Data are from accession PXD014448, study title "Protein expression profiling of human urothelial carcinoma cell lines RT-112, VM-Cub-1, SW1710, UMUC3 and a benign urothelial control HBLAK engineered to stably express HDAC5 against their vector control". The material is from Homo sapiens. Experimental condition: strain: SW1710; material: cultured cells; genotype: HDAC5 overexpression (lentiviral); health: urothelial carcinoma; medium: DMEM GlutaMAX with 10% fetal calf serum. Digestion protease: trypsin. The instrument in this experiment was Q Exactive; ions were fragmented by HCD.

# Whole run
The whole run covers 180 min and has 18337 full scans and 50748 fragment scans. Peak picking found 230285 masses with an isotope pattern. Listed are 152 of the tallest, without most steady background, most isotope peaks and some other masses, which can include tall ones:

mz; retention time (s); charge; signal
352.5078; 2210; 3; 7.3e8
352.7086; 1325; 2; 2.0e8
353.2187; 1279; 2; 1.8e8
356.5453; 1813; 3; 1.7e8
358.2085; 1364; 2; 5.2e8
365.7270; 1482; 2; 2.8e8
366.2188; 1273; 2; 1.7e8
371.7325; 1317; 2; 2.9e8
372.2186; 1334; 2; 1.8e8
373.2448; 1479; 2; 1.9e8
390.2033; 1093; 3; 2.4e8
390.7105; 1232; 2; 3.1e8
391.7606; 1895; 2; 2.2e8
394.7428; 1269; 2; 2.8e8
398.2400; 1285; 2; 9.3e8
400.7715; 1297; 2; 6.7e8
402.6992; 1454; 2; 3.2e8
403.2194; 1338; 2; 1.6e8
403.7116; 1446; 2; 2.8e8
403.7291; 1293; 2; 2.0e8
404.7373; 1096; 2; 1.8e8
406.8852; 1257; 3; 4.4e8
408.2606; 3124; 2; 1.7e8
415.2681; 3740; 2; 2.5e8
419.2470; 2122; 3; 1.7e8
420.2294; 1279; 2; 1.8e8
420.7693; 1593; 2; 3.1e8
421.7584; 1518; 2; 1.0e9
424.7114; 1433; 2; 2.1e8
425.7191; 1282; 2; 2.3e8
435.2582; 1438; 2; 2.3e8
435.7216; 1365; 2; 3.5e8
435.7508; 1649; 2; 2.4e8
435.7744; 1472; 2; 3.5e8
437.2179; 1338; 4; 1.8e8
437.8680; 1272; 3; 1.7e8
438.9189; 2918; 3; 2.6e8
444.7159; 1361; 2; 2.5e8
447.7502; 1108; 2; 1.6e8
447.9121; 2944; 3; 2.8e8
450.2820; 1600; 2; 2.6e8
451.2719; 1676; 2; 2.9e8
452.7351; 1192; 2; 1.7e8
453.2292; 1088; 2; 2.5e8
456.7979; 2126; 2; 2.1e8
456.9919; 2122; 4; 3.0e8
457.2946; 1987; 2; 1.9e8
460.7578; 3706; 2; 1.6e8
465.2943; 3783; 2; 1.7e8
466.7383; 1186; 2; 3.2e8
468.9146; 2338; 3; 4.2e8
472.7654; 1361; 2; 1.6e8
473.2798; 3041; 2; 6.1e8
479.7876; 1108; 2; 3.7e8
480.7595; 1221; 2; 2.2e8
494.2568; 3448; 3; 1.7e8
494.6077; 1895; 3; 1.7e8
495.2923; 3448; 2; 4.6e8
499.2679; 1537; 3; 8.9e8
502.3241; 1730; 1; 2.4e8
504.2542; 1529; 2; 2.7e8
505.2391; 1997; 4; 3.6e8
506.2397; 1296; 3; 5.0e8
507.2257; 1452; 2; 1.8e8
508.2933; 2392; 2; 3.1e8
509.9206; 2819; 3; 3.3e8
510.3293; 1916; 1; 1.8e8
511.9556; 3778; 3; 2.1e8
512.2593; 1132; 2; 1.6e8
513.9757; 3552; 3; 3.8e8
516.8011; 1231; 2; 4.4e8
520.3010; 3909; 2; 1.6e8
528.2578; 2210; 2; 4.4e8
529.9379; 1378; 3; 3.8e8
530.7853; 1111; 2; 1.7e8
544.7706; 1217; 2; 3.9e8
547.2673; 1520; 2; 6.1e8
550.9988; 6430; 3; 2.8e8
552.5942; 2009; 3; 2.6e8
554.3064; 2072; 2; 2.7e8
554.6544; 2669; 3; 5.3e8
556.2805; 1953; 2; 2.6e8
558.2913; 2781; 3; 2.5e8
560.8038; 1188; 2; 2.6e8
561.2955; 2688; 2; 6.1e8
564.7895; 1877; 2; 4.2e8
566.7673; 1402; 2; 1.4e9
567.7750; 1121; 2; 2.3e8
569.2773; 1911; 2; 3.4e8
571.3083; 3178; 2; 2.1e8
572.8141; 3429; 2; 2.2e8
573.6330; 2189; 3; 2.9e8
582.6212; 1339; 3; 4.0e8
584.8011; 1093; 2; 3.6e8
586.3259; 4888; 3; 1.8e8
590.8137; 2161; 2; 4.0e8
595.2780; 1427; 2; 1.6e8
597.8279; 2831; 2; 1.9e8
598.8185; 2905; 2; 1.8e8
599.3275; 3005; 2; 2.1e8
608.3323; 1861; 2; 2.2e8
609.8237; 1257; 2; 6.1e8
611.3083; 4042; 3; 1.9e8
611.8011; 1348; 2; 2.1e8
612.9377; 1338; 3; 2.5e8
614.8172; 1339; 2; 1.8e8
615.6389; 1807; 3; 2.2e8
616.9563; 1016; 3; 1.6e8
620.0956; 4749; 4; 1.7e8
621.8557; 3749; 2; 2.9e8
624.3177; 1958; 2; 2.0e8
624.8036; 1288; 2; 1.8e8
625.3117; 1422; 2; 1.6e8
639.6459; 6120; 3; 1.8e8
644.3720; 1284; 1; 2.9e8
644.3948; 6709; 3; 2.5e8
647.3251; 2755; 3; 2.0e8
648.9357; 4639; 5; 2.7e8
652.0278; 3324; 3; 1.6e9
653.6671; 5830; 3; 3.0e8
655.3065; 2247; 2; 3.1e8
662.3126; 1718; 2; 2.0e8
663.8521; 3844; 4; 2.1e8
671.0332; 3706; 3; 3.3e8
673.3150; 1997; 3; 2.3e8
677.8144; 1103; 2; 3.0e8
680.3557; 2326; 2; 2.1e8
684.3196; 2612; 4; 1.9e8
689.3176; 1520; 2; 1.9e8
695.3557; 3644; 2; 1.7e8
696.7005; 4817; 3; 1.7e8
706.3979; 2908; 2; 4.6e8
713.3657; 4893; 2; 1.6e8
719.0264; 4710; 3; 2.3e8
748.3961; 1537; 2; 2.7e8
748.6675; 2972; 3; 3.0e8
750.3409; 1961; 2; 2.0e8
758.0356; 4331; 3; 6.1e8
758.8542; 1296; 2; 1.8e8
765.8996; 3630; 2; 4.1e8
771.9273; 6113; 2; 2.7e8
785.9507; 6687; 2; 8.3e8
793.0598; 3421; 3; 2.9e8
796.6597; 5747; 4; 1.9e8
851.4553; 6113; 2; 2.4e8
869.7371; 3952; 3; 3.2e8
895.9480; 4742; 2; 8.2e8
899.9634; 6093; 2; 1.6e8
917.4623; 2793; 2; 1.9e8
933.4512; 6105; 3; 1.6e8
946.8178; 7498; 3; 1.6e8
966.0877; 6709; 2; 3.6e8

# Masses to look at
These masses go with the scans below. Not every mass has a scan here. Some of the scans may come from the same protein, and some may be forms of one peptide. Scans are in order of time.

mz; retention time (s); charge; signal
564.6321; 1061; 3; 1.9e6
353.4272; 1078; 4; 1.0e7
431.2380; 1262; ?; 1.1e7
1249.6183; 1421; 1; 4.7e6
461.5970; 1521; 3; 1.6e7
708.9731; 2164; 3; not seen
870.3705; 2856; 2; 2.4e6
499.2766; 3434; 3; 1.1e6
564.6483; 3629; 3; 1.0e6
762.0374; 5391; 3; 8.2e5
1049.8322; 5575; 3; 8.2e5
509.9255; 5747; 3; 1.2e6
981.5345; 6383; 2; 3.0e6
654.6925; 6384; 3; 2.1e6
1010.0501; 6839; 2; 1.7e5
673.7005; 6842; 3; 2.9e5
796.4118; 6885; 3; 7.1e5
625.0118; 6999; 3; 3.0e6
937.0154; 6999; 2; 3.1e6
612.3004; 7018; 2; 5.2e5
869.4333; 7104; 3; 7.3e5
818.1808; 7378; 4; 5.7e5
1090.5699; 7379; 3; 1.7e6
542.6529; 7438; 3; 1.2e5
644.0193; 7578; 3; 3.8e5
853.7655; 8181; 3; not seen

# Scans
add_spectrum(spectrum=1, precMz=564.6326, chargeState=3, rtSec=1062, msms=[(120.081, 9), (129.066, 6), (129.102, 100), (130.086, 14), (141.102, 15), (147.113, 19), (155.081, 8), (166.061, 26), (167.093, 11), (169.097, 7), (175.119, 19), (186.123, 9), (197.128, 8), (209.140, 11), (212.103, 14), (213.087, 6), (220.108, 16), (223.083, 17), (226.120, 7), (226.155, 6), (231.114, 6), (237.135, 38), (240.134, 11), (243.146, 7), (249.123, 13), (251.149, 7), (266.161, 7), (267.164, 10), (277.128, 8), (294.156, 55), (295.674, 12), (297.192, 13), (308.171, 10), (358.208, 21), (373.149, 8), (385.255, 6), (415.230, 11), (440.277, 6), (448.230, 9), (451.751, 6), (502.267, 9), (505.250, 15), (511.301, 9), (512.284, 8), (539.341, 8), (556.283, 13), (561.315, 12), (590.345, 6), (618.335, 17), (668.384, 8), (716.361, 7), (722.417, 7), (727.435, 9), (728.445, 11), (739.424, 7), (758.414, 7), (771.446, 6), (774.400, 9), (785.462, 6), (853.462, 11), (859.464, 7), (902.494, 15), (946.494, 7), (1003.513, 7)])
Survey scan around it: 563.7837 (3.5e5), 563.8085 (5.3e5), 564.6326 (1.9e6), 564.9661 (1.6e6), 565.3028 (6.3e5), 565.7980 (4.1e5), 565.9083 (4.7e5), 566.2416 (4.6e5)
Possible identities:
#1 AGQIRYSVREEIDR	tentative, 60%
#2 none of these	tentative, 40%
From: Protocadherin gamma-A2 (PCDHGA2, Q9Y5H1), if the peptide is right
Peak annotations:
129.066	b2
175.119	y1
502.267	y8 2+
1003.513	y8

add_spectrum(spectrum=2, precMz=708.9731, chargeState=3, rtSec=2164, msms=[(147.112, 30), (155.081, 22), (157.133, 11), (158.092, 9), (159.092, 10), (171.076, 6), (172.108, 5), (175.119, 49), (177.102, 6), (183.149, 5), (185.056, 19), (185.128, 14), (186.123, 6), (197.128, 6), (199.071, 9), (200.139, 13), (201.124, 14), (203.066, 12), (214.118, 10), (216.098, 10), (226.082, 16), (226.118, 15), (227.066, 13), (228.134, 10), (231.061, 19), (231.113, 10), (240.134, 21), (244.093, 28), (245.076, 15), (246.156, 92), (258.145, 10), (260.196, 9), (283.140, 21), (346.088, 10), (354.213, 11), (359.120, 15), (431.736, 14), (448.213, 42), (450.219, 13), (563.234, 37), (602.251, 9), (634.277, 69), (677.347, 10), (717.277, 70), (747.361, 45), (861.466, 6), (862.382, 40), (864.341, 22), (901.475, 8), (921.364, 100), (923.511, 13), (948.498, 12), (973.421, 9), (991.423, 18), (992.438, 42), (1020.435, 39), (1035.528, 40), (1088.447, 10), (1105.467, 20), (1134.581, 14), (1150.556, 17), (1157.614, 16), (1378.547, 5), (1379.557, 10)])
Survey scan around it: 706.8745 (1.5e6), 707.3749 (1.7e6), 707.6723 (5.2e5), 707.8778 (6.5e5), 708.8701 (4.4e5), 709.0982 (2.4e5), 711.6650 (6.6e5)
Possible identities:
#1 (+57.02)-GDRSEDFGVNEDLADSDAR	fair, 65%
#2 none of these	speculative, 35%
From: Annexin A1 (ANXA1, P04083), if the peptide is right
Peak annotations:
157.133	internal LA-CO
158.092	y1-NH3
175.119	y1
185.056	internal DS-H2O
185.128	internal LA
186.123	internal VN-CO
203.066	internal DS
214.118	internal VN
216.098	y4-NH3 2+
226.082	internal NE-H2O
227.066	internal ED-H2O
244.093	internal NE
245.076	internal ED
246.156	y2
359.120	internal NED
448.213	y4
563.234	y5
602.251	b5
634.277	y6
717.277	b6
747.361	y7
862.382	y8
864.341	b7
921.364	b8
973.421	y9-H2O
991.423	y9
992.438	a9
1020.435	b9
1088.447	y10-NH3
1105.467	y10
1378.547	b12

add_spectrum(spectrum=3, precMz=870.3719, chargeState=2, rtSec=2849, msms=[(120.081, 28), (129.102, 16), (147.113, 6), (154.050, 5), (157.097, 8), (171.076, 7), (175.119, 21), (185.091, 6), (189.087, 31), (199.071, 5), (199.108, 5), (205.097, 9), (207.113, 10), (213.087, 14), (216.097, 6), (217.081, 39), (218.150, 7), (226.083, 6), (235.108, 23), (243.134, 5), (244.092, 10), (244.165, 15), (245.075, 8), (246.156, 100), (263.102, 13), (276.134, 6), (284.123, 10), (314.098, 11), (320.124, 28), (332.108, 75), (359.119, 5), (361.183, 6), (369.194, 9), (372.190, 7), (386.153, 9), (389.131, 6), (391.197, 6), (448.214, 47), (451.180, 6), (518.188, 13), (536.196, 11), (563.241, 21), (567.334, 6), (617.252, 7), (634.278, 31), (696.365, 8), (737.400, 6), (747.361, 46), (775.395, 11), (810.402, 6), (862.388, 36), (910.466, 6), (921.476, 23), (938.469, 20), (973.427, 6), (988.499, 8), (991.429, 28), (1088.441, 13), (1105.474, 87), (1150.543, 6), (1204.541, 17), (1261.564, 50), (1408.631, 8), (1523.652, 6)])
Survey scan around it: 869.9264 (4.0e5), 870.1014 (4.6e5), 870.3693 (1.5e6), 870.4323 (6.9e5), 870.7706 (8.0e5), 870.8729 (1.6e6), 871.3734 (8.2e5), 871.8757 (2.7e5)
Possible identities:
#1 SEDFGVNEDLADSDAR	firm, 99%
From: Annexin A1 (ANXA1, P04083)
Peak annotations:
120.081	imm(F)
129.102	internal GV-CO
157.097	internal GV
175.119	y1
189.087	a2
199.071	b2-H2O
205.097	internal FG
216.097	internal NE-CO
217.081	b2
226.083	internal NE-H2O
235.108	internal DF-CO
244.092	internal NE
245.075	internal ED
246.156	y2
263.102	internal DF
314.098	b3-H2O
320.124	internal DFG
332.108	b3
359.119	internal NED
361.183	y3
389.131	internal ADSD
448.214	y4
518.188	b5-H2O
536.196	b5
563.241	y5
617.252	b6-H2O
634.278	y6
747.361	y7
862.388	y8
973.427	y9-H2O
991.429	y9
1105.474	y10
1204.541	y11
1261.564	y12
1408.631	y13
1523.652	y14
Likely co-fragmented peptide: RPDVVENQPDAASQLNVDASGNLAK, charge 3, m/z 870.10; its peaks: y1 147.113, y2 218.150, b6 696.365, y8 775.395, b8 938.469, y10 988.499, b10 1150.543

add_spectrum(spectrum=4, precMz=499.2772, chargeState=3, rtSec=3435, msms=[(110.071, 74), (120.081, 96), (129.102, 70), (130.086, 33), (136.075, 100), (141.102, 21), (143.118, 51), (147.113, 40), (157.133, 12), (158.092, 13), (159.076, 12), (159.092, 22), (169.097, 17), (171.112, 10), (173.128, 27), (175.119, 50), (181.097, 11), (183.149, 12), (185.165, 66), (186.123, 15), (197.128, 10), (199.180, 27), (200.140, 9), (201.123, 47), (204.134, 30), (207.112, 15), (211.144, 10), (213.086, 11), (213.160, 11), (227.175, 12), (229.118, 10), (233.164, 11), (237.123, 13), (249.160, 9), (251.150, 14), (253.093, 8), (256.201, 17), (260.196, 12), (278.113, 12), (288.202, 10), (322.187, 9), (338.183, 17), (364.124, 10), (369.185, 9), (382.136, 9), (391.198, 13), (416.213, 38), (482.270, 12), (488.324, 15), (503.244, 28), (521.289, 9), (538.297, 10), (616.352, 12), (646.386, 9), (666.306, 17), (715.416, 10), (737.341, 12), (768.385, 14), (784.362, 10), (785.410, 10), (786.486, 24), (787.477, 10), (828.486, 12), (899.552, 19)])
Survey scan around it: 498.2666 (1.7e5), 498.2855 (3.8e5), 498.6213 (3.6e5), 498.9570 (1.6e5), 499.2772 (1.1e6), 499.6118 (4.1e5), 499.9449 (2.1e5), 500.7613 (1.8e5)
Possible identities:
#1 GKFILSIAYSPDGK	firm, 99%
From: Superkiller complex protein 8 (SKIC8, Q9GZS3)
Peak annotations:
120.081	imm(F)
129.102	y1-H2O
130.086	y1-NH3
136.075	imm(Y)
147.113	y1
158.092	b3-H2O 2+
169.097	b2-NH3
186.123	b2
204.134	y2
416.213	y4
503.244	y5
646.386	b6
666.306	y6
737.341	y7

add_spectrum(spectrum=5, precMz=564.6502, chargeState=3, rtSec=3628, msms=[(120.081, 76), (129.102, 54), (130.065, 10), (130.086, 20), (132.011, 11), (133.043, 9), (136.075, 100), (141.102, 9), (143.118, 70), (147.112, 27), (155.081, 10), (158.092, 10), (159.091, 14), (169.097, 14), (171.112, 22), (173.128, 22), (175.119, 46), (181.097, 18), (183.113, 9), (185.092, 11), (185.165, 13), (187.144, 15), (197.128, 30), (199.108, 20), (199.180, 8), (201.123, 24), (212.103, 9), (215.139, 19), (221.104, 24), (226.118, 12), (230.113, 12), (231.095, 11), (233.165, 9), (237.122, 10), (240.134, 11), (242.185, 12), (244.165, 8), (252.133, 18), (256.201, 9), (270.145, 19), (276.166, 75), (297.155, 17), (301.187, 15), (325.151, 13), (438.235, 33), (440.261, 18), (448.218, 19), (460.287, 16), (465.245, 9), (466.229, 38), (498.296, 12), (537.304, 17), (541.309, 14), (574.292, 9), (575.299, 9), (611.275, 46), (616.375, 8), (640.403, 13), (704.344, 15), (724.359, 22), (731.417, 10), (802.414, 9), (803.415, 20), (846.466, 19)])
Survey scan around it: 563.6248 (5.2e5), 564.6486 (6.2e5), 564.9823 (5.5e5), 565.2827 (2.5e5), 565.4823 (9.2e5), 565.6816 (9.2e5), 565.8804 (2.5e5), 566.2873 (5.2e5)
Possible identities:
#1 (+57.02)-IKELVVTQLGYDTR	speculative, 35%
#2 none of these	fair, 65%
From: ATP-dependent 6-phosphofructokinase, platelet type (PFKP, Q01813), if the peptide is right
Peak annotations:
136.075	imm(Y)
141.102	b2-H2O 2+
143.118	a1
158.092	y1-NH3
171.112	b1
175.119	y1
276.166	y2
465.245	y12 3+
611.275	y5
640.403	b5
724.359	y6
846.466	precursor 2+

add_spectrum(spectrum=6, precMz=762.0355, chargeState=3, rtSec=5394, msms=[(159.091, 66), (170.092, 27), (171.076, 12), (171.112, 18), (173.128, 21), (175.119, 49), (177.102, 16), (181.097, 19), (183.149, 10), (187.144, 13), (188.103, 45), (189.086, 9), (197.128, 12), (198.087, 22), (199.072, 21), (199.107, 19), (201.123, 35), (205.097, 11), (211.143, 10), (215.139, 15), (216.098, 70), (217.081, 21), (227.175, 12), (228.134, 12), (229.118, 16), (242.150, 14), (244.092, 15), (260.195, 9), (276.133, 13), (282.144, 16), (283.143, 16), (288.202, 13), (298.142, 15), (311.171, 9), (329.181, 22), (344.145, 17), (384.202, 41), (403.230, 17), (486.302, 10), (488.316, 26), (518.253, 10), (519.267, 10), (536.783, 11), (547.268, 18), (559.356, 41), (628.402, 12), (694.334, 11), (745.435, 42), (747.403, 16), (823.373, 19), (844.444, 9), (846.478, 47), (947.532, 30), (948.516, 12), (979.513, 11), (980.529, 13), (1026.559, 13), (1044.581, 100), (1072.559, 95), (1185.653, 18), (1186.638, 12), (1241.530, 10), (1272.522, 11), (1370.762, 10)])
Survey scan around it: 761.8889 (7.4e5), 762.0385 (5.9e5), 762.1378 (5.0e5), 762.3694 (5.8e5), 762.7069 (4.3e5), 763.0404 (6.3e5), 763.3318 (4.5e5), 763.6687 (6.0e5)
Possible identities:
#1 VFHYFESNSEPTTWASIIR	firm, 99%
From: Focal adhesion kinase 1 (PTK2, Q05397)
Peak annotations:
159.091	imm(W)
175.119	y1
288.202	y2
384.202	b3
488.316	y4
519.267	a4
547.268	b4
559.356	y5
694.334	b5
745.435	y6
823.373	b6
846.478	y7
947.532	y8
1044.581	y9

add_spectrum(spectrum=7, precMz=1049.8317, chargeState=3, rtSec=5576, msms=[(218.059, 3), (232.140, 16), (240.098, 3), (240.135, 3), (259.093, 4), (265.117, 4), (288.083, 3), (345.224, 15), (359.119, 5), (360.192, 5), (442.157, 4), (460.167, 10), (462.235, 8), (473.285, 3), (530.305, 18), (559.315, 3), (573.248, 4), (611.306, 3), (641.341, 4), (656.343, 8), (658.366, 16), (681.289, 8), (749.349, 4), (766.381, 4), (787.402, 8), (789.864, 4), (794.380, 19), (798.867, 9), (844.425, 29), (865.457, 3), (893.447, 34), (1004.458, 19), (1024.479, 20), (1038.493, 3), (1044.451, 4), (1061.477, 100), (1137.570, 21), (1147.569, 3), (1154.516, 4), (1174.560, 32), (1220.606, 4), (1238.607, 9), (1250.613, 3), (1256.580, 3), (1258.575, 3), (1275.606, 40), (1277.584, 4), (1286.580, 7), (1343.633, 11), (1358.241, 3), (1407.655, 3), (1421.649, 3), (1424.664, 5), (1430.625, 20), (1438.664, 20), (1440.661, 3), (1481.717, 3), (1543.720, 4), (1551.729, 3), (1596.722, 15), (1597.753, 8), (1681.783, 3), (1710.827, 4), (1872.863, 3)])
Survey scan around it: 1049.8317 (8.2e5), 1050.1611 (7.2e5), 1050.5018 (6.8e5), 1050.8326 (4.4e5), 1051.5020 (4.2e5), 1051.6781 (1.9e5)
Possible identities:
#1 VASGNDHLVMLTADGDLYTLGC(+57.02)GEQGQLGR	firm, 99%
From: Regulator of chromosome condensation (RCC1, P18754)
Peak annotations:
218.059	internal GC(+57.02)
232.140	y2
240.135	b3-H2O
265.117	internal YT
288.083	internal DGD
345.224	y3
359.119	internal ADGD
473.285	y4
530.305	y5
611.306	b12-NH3 2+
641.341	y6-NH3
658.366	y6
681.289	b7
766.381	a8
787.402	y7
789.864	b16-H2O 2+
794.380	b8
798.867	b16 2+
844.425	y8
893.447	b9
1004.458	y9
1024.479	b10
1044.451	y10-NH3
1061.477	y10
1137.570	b11
1174.560	y11
1220.606	b12-H2O
1238.607	b12
1258.575	y12-NH3
1275.606	y12
1407.655	b14-NH3
1421.649	y13-NH3
1424.664	b14
1438.664	y13
1481.717	b15
1551.729	y14
1596.722	b16
1872.863	b18

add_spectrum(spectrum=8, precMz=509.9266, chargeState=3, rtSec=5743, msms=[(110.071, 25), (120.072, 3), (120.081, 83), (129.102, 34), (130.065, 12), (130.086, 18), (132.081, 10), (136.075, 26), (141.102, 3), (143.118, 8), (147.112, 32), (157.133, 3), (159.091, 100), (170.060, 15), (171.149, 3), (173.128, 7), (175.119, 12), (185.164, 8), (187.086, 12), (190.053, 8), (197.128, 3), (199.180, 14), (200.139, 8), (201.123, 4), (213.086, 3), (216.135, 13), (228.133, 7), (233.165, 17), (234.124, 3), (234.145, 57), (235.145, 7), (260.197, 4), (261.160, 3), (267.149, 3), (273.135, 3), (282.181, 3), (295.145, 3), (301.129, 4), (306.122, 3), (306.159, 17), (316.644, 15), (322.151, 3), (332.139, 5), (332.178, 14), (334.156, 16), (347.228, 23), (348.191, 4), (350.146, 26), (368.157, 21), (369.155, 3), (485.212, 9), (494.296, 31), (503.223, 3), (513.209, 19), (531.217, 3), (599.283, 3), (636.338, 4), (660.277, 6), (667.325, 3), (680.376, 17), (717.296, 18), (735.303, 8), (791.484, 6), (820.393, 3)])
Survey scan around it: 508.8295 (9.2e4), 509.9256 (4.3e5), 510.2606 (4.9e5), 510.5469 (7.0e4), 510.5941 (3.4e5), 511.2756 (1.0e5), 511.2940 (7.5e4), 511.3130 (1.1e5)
Possible identities:
#1 ETHYFGLWFLSK	firm, 99%
From: Tyrosine-protein phosphatase non-receptor type 14 (PTPN14, Q15678)
Peak annotations:
110.071	imm(H)
120.081	imm(F)
129.102	y1-H2O
130.086	y1-NH3
136.075	imm(Y)
147.112	y1
159.091	imm(W)
173.128	internal LS-CO
201.123	internal LS
213.086	b2-H2O
216.135	y2-H2O
233.165	internal FL-CO
234.145	y2
235.145	y2 isotope
261.160	internal FL
273.135	internal HY-CO
301.129	internal HY
306.159	internal WF-CO
332.178	y5-NH3 2+
334.156	internal WF
347.228	y3
348.191	internal FLS
350.146	b3-H2O
368.157	b3
494.296	y4
503.223	a4
513.209	b4-H2O
531.217	b4
660.277	b5-H2O
680.376	y5
717.296	b6-H2O
735.303	b6

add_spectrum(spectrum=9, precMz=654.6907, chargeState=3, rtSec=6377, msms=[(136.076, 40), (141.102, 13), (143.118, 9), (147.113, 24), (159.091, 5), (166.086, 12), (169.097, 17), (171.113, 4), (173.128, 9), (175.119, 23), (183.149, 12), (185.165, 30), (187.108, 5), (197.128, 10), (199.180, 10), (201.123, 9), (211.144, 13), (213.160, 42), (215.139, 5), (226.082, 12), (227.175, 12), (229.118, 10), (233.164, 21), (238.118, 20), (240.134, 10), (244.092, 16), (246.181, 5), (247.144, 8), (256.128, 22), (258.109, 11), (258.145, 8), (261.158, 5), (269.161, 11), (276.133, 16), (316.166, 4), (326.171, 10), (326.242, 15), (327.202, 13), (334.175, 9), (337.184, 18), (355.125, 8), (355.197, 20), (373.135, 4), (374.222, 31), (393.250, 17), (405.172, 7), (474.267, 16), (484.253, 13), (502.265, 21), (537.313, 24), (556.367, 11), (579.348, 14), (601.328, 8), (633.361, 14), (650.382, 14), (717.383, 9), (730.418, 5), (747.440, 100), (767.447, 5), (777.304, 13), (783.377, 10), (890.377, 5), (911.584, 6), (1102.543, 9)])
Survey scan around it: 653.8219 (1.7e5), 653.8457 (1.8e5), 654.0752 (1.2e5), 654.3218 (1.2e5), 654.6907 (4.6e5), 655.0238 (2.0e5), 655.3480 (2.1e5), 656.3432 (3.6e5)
Possible identities:
#1 VLIFQEENEIPASVFVK	firm, 99%
From: Caveolae-associated protein 2 (CAVIN2, O95810)
Peak annotations:
147.113	y1
185.165	a2
197.128	y3 2+
213.160	b2
238.118	internal PAS-H2O
240.134	internal ASV-H2O
246.181	y2
256.128	internal PAS
258.145	internal ASV
316.166	internal SVF-H2O
326.242	b3
334.175	internal SVF
355.125	internal EEN-H2O
355.197	internal PASV
373.135	internal EEN
374.222	y7 2+
393.250	y3
502.265	internal PASVF
579.348	y5
633.361	y6-NH3
650.382	y6
730.418	b6
747.440	y7
1102.543	b9

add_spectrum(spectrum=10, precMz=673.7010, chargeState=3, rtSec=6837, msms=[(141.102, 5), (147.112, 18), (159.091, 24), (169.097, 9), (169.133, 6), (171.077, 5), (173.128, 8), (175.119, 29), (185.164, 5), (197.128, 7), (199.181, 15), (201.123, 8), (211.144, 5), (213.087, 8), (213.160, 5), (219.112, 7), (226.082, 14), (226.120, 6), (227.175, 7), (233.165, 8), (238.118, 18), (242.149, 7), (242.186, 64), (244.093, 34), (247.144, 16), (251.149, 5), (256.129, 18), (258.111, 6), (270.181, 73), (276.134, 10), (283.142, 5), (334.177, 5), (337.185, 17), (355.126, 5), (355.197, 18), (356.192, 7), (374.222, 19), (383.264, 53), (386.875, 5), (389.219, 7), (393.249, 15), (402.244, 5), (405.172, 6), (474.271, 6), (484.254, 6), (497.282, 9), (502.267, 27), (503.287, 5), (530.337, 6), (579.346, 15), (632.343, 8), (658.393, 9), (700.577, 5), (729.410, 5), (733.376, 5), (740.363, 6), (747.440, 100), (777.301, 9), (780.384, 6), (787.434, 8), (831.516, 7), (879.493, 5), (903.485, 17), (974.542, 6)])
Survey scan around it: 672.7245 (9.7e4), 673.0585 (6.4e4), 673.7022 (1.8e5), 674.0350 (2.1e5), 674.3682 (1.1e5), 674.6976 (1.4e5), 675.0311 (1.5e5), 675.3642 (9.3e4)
Compared with scan 9, this peptide measures about 57.03 Da heavier. The peaks in common include that scan's y1, y3, y3 2+, y5, y7 and y7 2+. Shifted by that mass: that scan's b3 to 383.264, b6 to 787.434.
Possible identities:
#1 (+57.02)-VLIFQEENEIPASVFVK	fair, 70%
#2 none of these	speculative, 30%
From: Caveolae-associated protein 2 (CAVIN2, O95810), if the peptide is right
Peak annotations:
141.102	internal PA-CO
147.112	y1
169.097	internal PA
197.128	y3 2+
199.181	internal LI-CO
211.144	internal IP
226.082	internal EN-H2O
227.175	internal LI
238.118	internal PAS-H2O
242.186	a2
244.093	internal EN
247.144	internal VF
256.129	internal PAS
270.181	b2
276.134	internal FQ
334.177	internal SVF
355.197	internal PASV
374.222	y7 2+
383.264	b3
389.219	internal IFQ
393.249	y3
502.267	internal PASVF
530.337	b4
579.346	y5
658.393	b5
747.440	y7
787.434	b6

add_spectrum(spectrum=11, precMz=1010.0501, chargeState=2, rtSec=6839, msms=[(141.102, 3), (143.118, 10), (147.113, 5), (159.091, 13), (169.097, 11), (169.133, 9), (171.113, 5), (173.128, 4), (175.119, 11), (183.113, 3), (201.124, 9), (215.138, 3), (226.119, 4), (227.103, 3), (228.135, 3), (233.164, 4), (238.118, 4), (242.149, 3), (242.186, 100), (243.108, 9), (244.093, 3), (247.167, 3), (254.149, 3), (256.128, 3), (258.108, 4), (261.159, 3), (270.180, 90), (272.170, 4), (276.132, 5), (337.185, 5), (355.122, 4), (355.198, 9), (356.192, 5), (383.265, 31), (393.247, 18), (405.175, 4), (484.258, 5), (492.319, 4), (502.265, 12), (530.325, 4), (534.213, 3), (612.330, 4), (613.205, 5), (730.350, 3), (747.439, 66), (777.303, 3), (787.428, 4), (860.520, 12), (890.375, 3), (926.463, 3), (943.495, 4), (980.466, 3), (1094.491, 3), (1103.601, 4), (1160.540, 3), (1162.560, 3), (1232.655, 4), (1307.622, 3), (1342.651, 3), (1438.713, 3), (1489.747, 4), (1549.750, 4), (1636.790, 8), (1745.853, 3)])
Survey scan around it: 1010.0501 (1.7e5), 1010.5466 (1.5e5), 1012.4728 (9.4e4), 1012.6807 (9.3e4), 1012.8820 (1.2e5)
Compared with scan 9, the neutral mass is about 57.04 Da heavier. Recurring here: scan 9's y1, y3 and y7.
Possible identities:
#1 (+57.02)-VLIFQEENEIPASVFVK	fair, 75%
#2 none of these	speculative, 25%
From: Caveolae-associated protein 2 (CAVIN2, O95810), if the peptide is right
Peak annotations:
141.102	internal PA-CO
147.113	y1
169.097	internal PA
233.164	internal IF-CO
238.118	internal PAS-H2O
242.186	a2
244.093	internal EN
256.128	internal PAS
258.108	internal QE
261.159	internal IF
270.180	b2
276.132	internal FQ
355.198	internal PASV
383.265	b3
393.247	y3
405.175	internal FQE
492.319	y4
502.265	internal PASVF
530.325	b4
534.213	internal FQEE
747.439	y7
787.428	b6
860.520	y8
1103.601	y10
1232.655	y11
1489.747	y13
1636.790	y14

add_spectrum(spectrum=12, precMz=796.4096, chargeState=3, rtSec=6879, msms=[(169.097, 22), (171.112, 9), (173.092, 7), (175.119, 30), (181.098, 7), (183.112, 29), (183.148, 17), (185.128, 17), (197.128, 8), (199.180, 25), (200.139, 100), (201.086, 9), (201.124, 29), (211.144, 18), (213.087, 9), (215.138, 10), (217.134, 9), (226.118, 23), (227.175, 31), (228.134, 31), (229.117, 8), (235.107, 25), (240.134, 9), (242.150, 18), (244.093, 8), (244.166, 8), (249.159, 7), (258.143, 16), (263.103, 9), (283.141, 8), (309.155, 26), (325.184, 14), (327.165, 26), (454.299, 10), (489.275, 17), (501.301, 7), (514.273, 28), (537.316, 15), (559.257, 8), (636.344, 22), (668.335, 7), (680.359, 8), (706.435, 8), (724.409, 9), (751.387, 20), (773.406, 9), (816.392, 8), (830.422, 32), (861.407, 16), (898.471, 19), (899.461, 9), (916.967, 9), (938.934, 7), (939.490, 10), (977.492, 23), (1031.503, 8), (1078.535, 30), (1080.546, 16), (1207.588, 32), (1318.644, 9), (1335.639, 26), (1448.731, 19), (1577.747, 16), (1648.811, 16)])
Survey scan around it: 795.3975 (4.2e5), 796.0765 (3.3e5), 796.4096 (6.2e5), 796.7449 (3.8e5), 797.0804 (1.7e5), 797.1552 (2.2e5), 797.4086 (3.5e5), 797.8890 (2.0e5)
Possible identities:
#1 NLPAGTLAAQ(+0.98)LQETFGHFGSLGR via the M+1 peak	good, 85%
#2 none of these	speculative, 15%
From: Probable RNA-binding protein 19 (RBM19, Q9Y4C8)
Peak annotations:
169.097	internal PA
171.112	internal LG
173.092	internal AQ(+0.98)-CO
175.119	y1
183.112	internal SL-H2O
183.148	internal LP-CO
185.128	internal LA
197.128	internal TL-H2O
200.139	a2
201.086	internal AQ(+0.98)
201.124	internal SL
211.144	internal LP
215.138	internal TL
226.118	internal PAG
228.134	b2
240.134	internal GSL-H2O
242.150	internal LQ
258.143	internal GSL
325.184	b3
327.165	internal PAGT
489.275	y5
636.344	y6
668.335	y12 2+
773.406	y7
816.392	y15-NH3 2+
830.422	y8
916.967	y17 2+
977.492	y9
1031.503	y20 2+
1078.535	y10
1207.588	y11
1318.644	y12-NH3
1335.639	y12
1448.731	y13
1577.747	y14
1648.811	y15

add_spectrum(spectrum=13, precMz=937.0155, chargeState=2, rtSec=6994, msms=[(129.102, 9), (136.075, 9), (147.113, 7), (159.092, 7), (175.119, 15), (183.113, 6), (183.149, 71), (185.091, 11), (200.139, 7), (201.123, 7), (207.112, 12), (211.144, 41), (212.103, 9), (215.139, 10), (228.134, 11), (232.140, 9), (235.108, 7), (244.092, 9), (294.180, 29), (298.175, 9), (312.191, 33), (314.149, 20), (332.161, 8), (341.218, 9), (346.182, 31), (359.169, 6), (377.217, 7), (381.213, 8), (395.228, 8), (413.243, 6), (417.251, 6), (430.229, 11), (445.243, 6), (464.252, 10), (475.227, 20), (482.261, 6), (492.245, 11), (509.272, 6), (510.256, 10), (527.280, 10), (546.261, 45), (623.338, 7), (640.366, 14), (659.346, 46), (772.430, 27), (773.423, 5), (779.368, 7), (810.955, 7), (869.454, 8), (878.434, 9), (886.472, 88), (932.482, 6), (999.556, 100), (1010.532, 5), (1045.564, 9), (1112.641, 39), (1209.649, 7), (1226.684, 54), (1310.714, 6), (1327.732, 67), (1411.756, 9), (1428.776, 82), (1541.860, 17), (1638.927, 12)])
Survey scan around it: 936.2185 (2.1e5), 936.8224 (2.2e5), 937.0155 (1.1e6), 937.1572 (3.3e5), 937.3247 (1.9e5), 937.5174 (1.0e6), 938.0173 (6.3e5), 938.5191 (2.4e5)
Possible identities:
#1 FSPLTTNLINLLAENGR	firm, 99%
From: ATP synthase peripheral stalk subunit OSCP, mitochondrial (ATP5PO, P48047)
Peak annotations:
175.119	y1
183.149	internal PL-CO
185.091	internal SP
200.139	internal NL-CO
207.112	a2
211.144	internal PL
215.139	internal LT
228.134	internal NL
232.140	y2
235.108	b2
244.092	internal EN
294.180	internal PLT-H2O
298.175	internal SPL
312.191	internal PLT
314.149	b3-H2O
332.161	b3
341.218	internal NLI
346.182	y3
417.251	a4
430.229	internal LTTN
445.243	b4
475.227	y4
527.280	internal PLTTN
546.261	y5
640.366	internal PLTTNL
659.346	y6
772.430	y7
810.955	y15-H2O 2+
869.454	y8-NH3
886.472	y8
999.556	y9
1112.641	y10
1209.649	y11-NH3
1226.684	y11
1327.732	y12
1411.756	y13-NH3
1428.776	y13
1541.860	y14
1638.927	y15

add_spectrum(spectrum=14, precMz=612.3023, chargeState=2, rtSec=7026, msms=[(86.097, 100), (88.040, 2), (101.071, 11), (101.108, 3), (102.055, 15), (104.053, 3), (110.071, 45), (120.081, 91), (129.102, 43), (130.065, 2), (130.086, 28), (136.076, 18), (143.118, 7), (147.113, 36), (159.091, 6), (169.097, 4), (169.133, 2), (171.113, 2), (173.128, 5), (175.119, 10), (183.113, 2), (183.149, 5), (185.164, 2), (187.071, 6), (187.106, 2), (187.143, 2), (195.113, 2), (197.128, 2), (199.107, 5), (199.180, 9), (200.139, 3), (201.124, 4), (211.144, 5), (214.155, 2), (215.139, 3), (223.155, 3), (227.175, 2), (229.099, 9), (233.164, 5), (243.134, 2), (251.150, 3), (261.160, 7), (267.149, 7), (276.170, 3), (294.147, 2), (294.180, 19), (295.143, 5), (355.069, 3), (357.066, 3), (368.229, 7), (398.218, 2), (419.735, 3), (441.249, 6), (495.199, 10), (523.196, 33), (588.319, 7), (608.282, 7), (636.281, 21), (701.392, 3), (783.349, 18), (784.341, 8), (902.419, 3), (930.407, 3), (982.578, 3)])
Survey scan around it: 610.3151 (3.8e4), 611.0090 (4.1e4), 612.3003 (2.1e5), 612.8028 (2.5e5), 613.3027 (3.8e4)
Possible identities:
#1 C(+39.99)LEHLFFFK	fair, 70%
#2 none of these	speculative, 30%
From: Retinoic acid receptor RXR-beta (RXRB, P28702) (or a close relative), if the peptide is right
Peak annotations:
86.097	imm(L/I)
101.108	imm(K)
102.055	imm(E)
110.071	imm(H)
120.081	imm(F)
129.102	y1-H2O
130.086	y1-NH3
147.113	y1
215.139	internal LE-CO
223.155	internal HL-CO
229.099	a2
233.164	internal LF-CO
243.134	internal LE
251.150	internal HL
261.160	internal LF
267.149	internal FF-CO
276.170	y2-H2O
294.180	y2
295.143	internal FF
398.218	internal HLF
419.735	y6 2+
441.249	y3
495.199	a4
523.196	b4
588.319	y4
608.282	a5
636.281	b5
783.349	b6
902.419	a7
930.407	b7

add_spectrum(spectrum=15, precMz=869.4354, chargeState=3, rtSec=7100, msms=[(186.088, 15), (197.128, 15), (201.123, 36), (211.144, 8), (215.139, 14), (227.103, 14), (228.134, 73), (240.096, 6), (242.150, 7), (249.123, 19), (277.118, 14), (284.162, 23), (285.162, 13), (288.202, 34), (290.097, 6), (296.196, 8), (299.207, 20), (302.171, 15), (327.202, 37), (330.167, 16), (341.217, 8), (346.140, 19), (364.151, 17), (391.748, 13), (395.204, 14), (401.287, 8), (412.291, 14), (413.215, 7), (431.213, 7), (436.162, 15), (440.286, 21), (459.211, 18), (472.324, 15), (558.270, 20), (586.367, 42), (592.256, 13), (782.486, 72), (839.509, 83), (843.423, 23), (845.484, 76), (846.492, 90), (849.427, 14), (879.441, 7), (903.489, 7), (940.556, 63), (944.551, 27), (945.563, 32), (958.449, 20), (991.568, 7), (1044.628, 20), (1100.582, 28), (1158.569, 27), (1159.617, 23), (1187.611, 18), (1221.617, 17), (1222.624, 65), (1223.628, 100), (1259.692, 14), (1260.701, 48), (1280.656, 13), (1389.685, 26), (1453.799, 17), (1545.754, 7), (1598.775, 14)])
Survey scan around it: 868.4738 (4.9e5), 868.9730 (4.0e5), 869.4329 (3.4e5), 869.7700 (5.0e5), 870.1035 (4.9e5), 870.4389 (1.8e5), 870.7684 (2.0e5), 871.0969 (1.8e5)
Possible identities:
#1 GGLVLWC(+57.02)FQGVSDSC(+57.02)TGPVNALIR	firm, 99%
From: Signal recognition particle receptor subunit alpha (SRPRA, P08240)
Peak annotations:
228.134	b3
288.202	y2
290.097	internal SDS
299.207	a4
327.202	b4
391.748	y7 2+
401.287	y3
412.291	a5
436.162	internal C(+57.02)FQ
440.286	b5
472.324	y4
586.367	y5
782.486	y7
839.509	y8
940.556	y9
1100.582	y10
1187.611	y11
1389.685	y13
1545.754	y15

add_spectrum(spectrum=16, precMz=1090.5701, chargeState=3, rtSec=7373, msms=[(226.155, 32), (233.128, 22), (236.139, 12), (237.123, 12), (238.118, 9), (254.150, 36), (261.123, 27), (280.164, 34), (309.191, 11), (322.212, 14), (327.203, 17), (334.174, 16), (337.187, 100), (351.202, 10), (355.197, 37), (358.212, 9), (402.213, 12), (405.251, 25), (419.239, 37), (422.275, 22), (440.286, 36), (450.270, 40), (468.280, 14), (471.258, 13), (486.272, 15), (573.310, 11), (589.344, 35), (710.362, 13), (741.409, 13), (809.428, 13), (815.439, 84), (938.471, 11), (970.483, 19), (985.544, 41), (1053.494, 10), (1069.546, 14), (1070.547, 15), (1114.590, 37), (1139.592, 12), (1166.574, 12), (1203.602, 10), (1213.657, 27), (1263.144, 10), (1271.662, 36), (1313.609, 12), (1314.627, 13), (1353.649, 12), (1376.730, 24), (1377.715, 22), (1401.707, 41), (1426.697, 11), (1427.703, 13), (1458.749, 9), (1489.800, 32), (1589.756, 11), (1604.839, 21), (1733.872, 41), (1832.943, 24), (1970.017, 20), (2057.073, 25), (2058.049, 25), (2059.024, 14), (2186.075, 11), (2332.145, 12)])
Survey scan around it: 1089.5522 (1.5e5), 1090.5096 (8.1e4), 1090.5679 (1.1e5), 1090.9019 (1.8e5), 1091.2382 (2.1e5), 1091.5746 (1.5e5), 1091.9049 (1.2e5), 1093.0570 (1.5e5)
Possible identities:
#1 GPVTIPYPLFQSHVEDLYVEGLPEGIPFR	firm, 99%
From: General transcription factor II-I (GTF2I, P78347)
Peak annotations:
226.155	a3
233.128	internal PY-CO
236.139	b3-H2O
254.150	b3
261.123	internal PY
327.203	a4
337.187	b4-H2O
355.197	b4
358.212	internal PLF
402.213	y3-NH3
419.239	y3
440.286	a5
450.270	b5-H2O
468.280	b5
471.258	internal IPYP
486.272	internal PLFQ
589.344	y5
710.362	internal PLFQSH
815.439	y7
985.544	y9
1069.546	b19-H2O 2+
1114.590	y10
1166.574	y20 2+
1213.657	b11
1263.144	y22-NH3 2+
1271.662	y22 2+
1376.730	y12
1401.707	y24 2+
1489.800	y13
1604.839	y14
1733.872	y15
1832.943	y16
1970.017	y17
2332.145	y20

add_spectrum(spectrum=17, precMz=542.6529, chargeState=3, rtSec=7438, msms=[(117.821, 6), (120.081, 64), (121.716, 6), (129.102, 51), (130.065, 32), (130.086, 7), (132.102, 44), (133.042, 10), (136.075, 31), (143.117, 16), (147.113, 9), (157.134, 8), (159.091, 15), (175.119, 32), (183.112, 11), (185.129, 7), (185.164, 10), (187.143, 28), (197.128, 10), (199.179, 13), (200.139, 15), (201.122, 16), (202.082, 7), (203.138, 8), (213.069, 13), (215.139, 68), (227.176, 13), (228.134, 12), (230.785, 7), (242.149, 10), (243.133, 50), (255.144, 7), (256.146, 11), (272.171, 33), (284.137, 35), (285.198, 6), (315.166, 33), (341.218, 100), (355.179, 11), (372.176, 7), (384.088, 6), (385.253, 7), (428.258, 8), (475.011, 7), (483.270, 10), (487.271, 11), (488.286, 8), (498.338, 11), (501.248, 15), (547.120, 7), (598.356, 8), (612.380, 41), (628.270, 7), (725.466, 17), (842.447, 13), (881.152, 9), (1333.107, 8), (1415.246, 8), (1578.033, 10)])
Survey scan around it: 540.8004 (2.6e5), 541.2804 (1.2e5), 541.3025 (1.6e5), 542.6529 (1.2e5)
Possible identities:
#1 NSLIQMTILNLLPR	firm, 99%
From: Serine/threonine-protein kinase mTOR (MTOR, P42345)
Peak annotations:
175.119	y1
202.082	b2
255.144	y2-NH3
272.171	y2
315.166	b3
385.253	y3
498.338	y4
612.380	y5
725.466	y6

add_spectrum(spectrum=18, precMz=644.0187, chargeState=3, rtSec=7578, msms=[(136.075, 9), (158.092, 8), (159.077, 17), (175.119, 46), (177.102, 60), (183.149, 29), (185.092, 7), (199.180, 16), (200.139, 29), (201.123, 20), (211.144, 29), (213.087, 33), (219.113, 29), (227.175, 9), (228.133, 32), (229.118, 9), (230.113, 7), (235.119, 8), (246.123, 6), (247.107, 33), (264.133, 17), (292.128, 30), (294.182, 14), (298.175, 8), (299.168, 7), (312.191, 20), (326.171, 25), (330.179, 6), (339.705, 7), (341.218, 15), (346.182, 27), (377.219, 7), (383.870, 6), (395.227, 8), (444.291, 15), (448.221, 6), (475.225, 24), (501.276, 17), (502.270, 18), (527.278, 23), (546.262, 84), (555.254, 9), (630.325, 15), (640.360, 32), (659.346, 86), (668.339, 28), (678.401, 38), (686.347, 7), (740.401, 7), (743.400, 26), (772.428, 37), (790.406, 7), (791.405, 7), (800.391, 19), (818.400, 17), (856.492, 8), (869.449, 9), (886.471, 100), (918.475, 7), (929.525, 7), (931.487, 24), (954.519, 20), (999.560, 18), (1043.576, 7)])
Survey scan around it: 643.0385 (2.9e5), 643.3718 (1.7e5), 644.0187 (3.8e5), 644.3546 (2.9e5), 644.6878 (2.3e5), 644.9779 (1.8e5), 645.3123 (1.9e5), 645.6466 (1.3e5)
Compared with scan 13, this peptide measures about 57.02 Da heavier. Shared peaks include that scan's y1, y3, y4, y5, y6, y7, y8 and y9. Moved by the same mass: scan 13's b2 to 292.128, b4 to 502.270.
Possible identities:
#1 (+57.02)-FSPLTTNLINLLAENGR	fair, 70%
#2 none of these	speculative, 30%
From: ATP synthase peripheral stalk subunit OSCP, mitochondrial (ATP5PO, P48047), if the peptide is right
Peak annotations:
158.092	y1-NH3
175.119	y1
177.102	a1
183.149	internal PL-CO
185.092	internal SP
199.180	internal LI-CO
200.139	internal NL-CO
211.144	internal PL
227.175	internal LI
228.133	internal NL
264.133	a2
292.128	b2
294.182	internal PLT-H2O
298.175	internal SPL
312.191	internal PLT
330.179	y6 2+
341.218	internal NLI
346.182	y3
475.225	y4
502.270	b4
527.278	internal PLTTN
546.262	y5
659.346	y6
686.347	b6-H2O
772.428	y7
790.406	a7
800.391	b7-H2O
818.400	b7
869.449	y8-NH3
886.471	y8
931.487	b8
999.560	y9

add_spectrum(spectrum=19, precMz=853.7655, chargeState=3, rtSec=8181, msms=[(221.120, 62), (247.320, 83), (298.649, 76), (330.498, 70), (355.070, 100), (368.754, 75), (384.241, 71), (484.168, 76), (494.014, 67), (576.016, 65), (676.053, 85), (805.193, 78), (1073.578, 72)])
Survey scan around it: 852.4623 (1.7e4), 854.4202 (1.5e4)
Possible identities: no confident match

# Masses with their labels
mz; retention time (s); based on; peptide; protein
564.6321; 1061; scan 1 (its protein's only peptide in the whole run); AGQIRYSVREEIDR (uncertain); PCDHGA2, if the peptide is right (rests on one peptide)
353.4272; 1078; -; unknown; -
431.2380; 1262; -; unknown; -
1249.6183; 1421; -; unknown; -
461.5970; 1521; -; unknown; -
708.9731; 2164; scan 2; (+57.02)-GDRSEDFGVNEDLADSDAR (uncertain); ANXA1, if the peptide is right
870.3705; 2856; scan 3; SEDFGVNEDLADSDAR; ANXA1
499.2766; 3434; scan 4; GKFILSIAYSPDGK; SKIC8
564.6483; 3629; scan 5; (+57.02)-IKELVVTQLGYDTR (only a guess); PFKP, if the peptide is right
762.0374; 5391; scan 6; VFHYFESNSEPTTWASIIR; PTK2
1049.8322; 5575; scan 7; VASGNDHLVMLTADGDLYTLGC(+57.02)GEQGQLGR; RCC1
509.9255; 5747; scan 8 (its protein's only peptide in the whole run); ETHYFGLWFLSK; PTPN14 (rests on one peptide)
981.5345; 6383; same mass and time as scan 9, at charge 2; VLIFQEENEIPASVFVK; CAVIN2
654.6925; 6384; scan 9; VLIFQEENEIPASVFVK; CAVIN2
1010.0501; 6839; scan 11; (+57.02)-VLIFQEENEIPASVFVK (uncertain); CAVIN2, if the peptide is right
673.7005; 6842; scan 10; (+57.02)-VLIFQEENEIPASVFVK (uncertain); CAVIN2, if the peptide is right
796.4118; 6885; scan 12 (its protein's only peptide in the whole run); NLPAGTLAAQ(+0.98)LQETFGHFGSLGR via the M+1 peak; RBM19 (rests on one peptide)
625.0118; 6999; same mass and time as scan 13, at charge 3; FSPLTTNLINLLAENGR; ATP5PO
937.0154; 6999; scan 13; FSPLTTNLINLLAENGR; ATP5PO
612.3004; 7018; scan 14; C(+39.99)LEHLFFFK (uncertain); RXRB (or a close relative), if the peptide is right
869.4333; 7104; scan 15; GGLVLWC(+57.02)FQGVSDSC(+57.02)TGPVNALIR; SRPRA
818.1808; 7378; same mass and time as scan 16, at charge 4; GPVTIPYPLFQSHVEDLYVEGLPEGIPFR; GTF2I
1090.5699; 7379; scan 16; GPVTIPYPLFQSHVEDLYVEGLPEGIPFR; GTF2I
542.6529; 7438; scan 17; NSLIQMTILNLLPR; MTOR
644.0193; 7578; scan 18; (+57.02)-FSPLTTNLINLLAENGR (uncertain); ATP5PO, if the peptide is right
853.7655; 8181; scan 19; unknown; -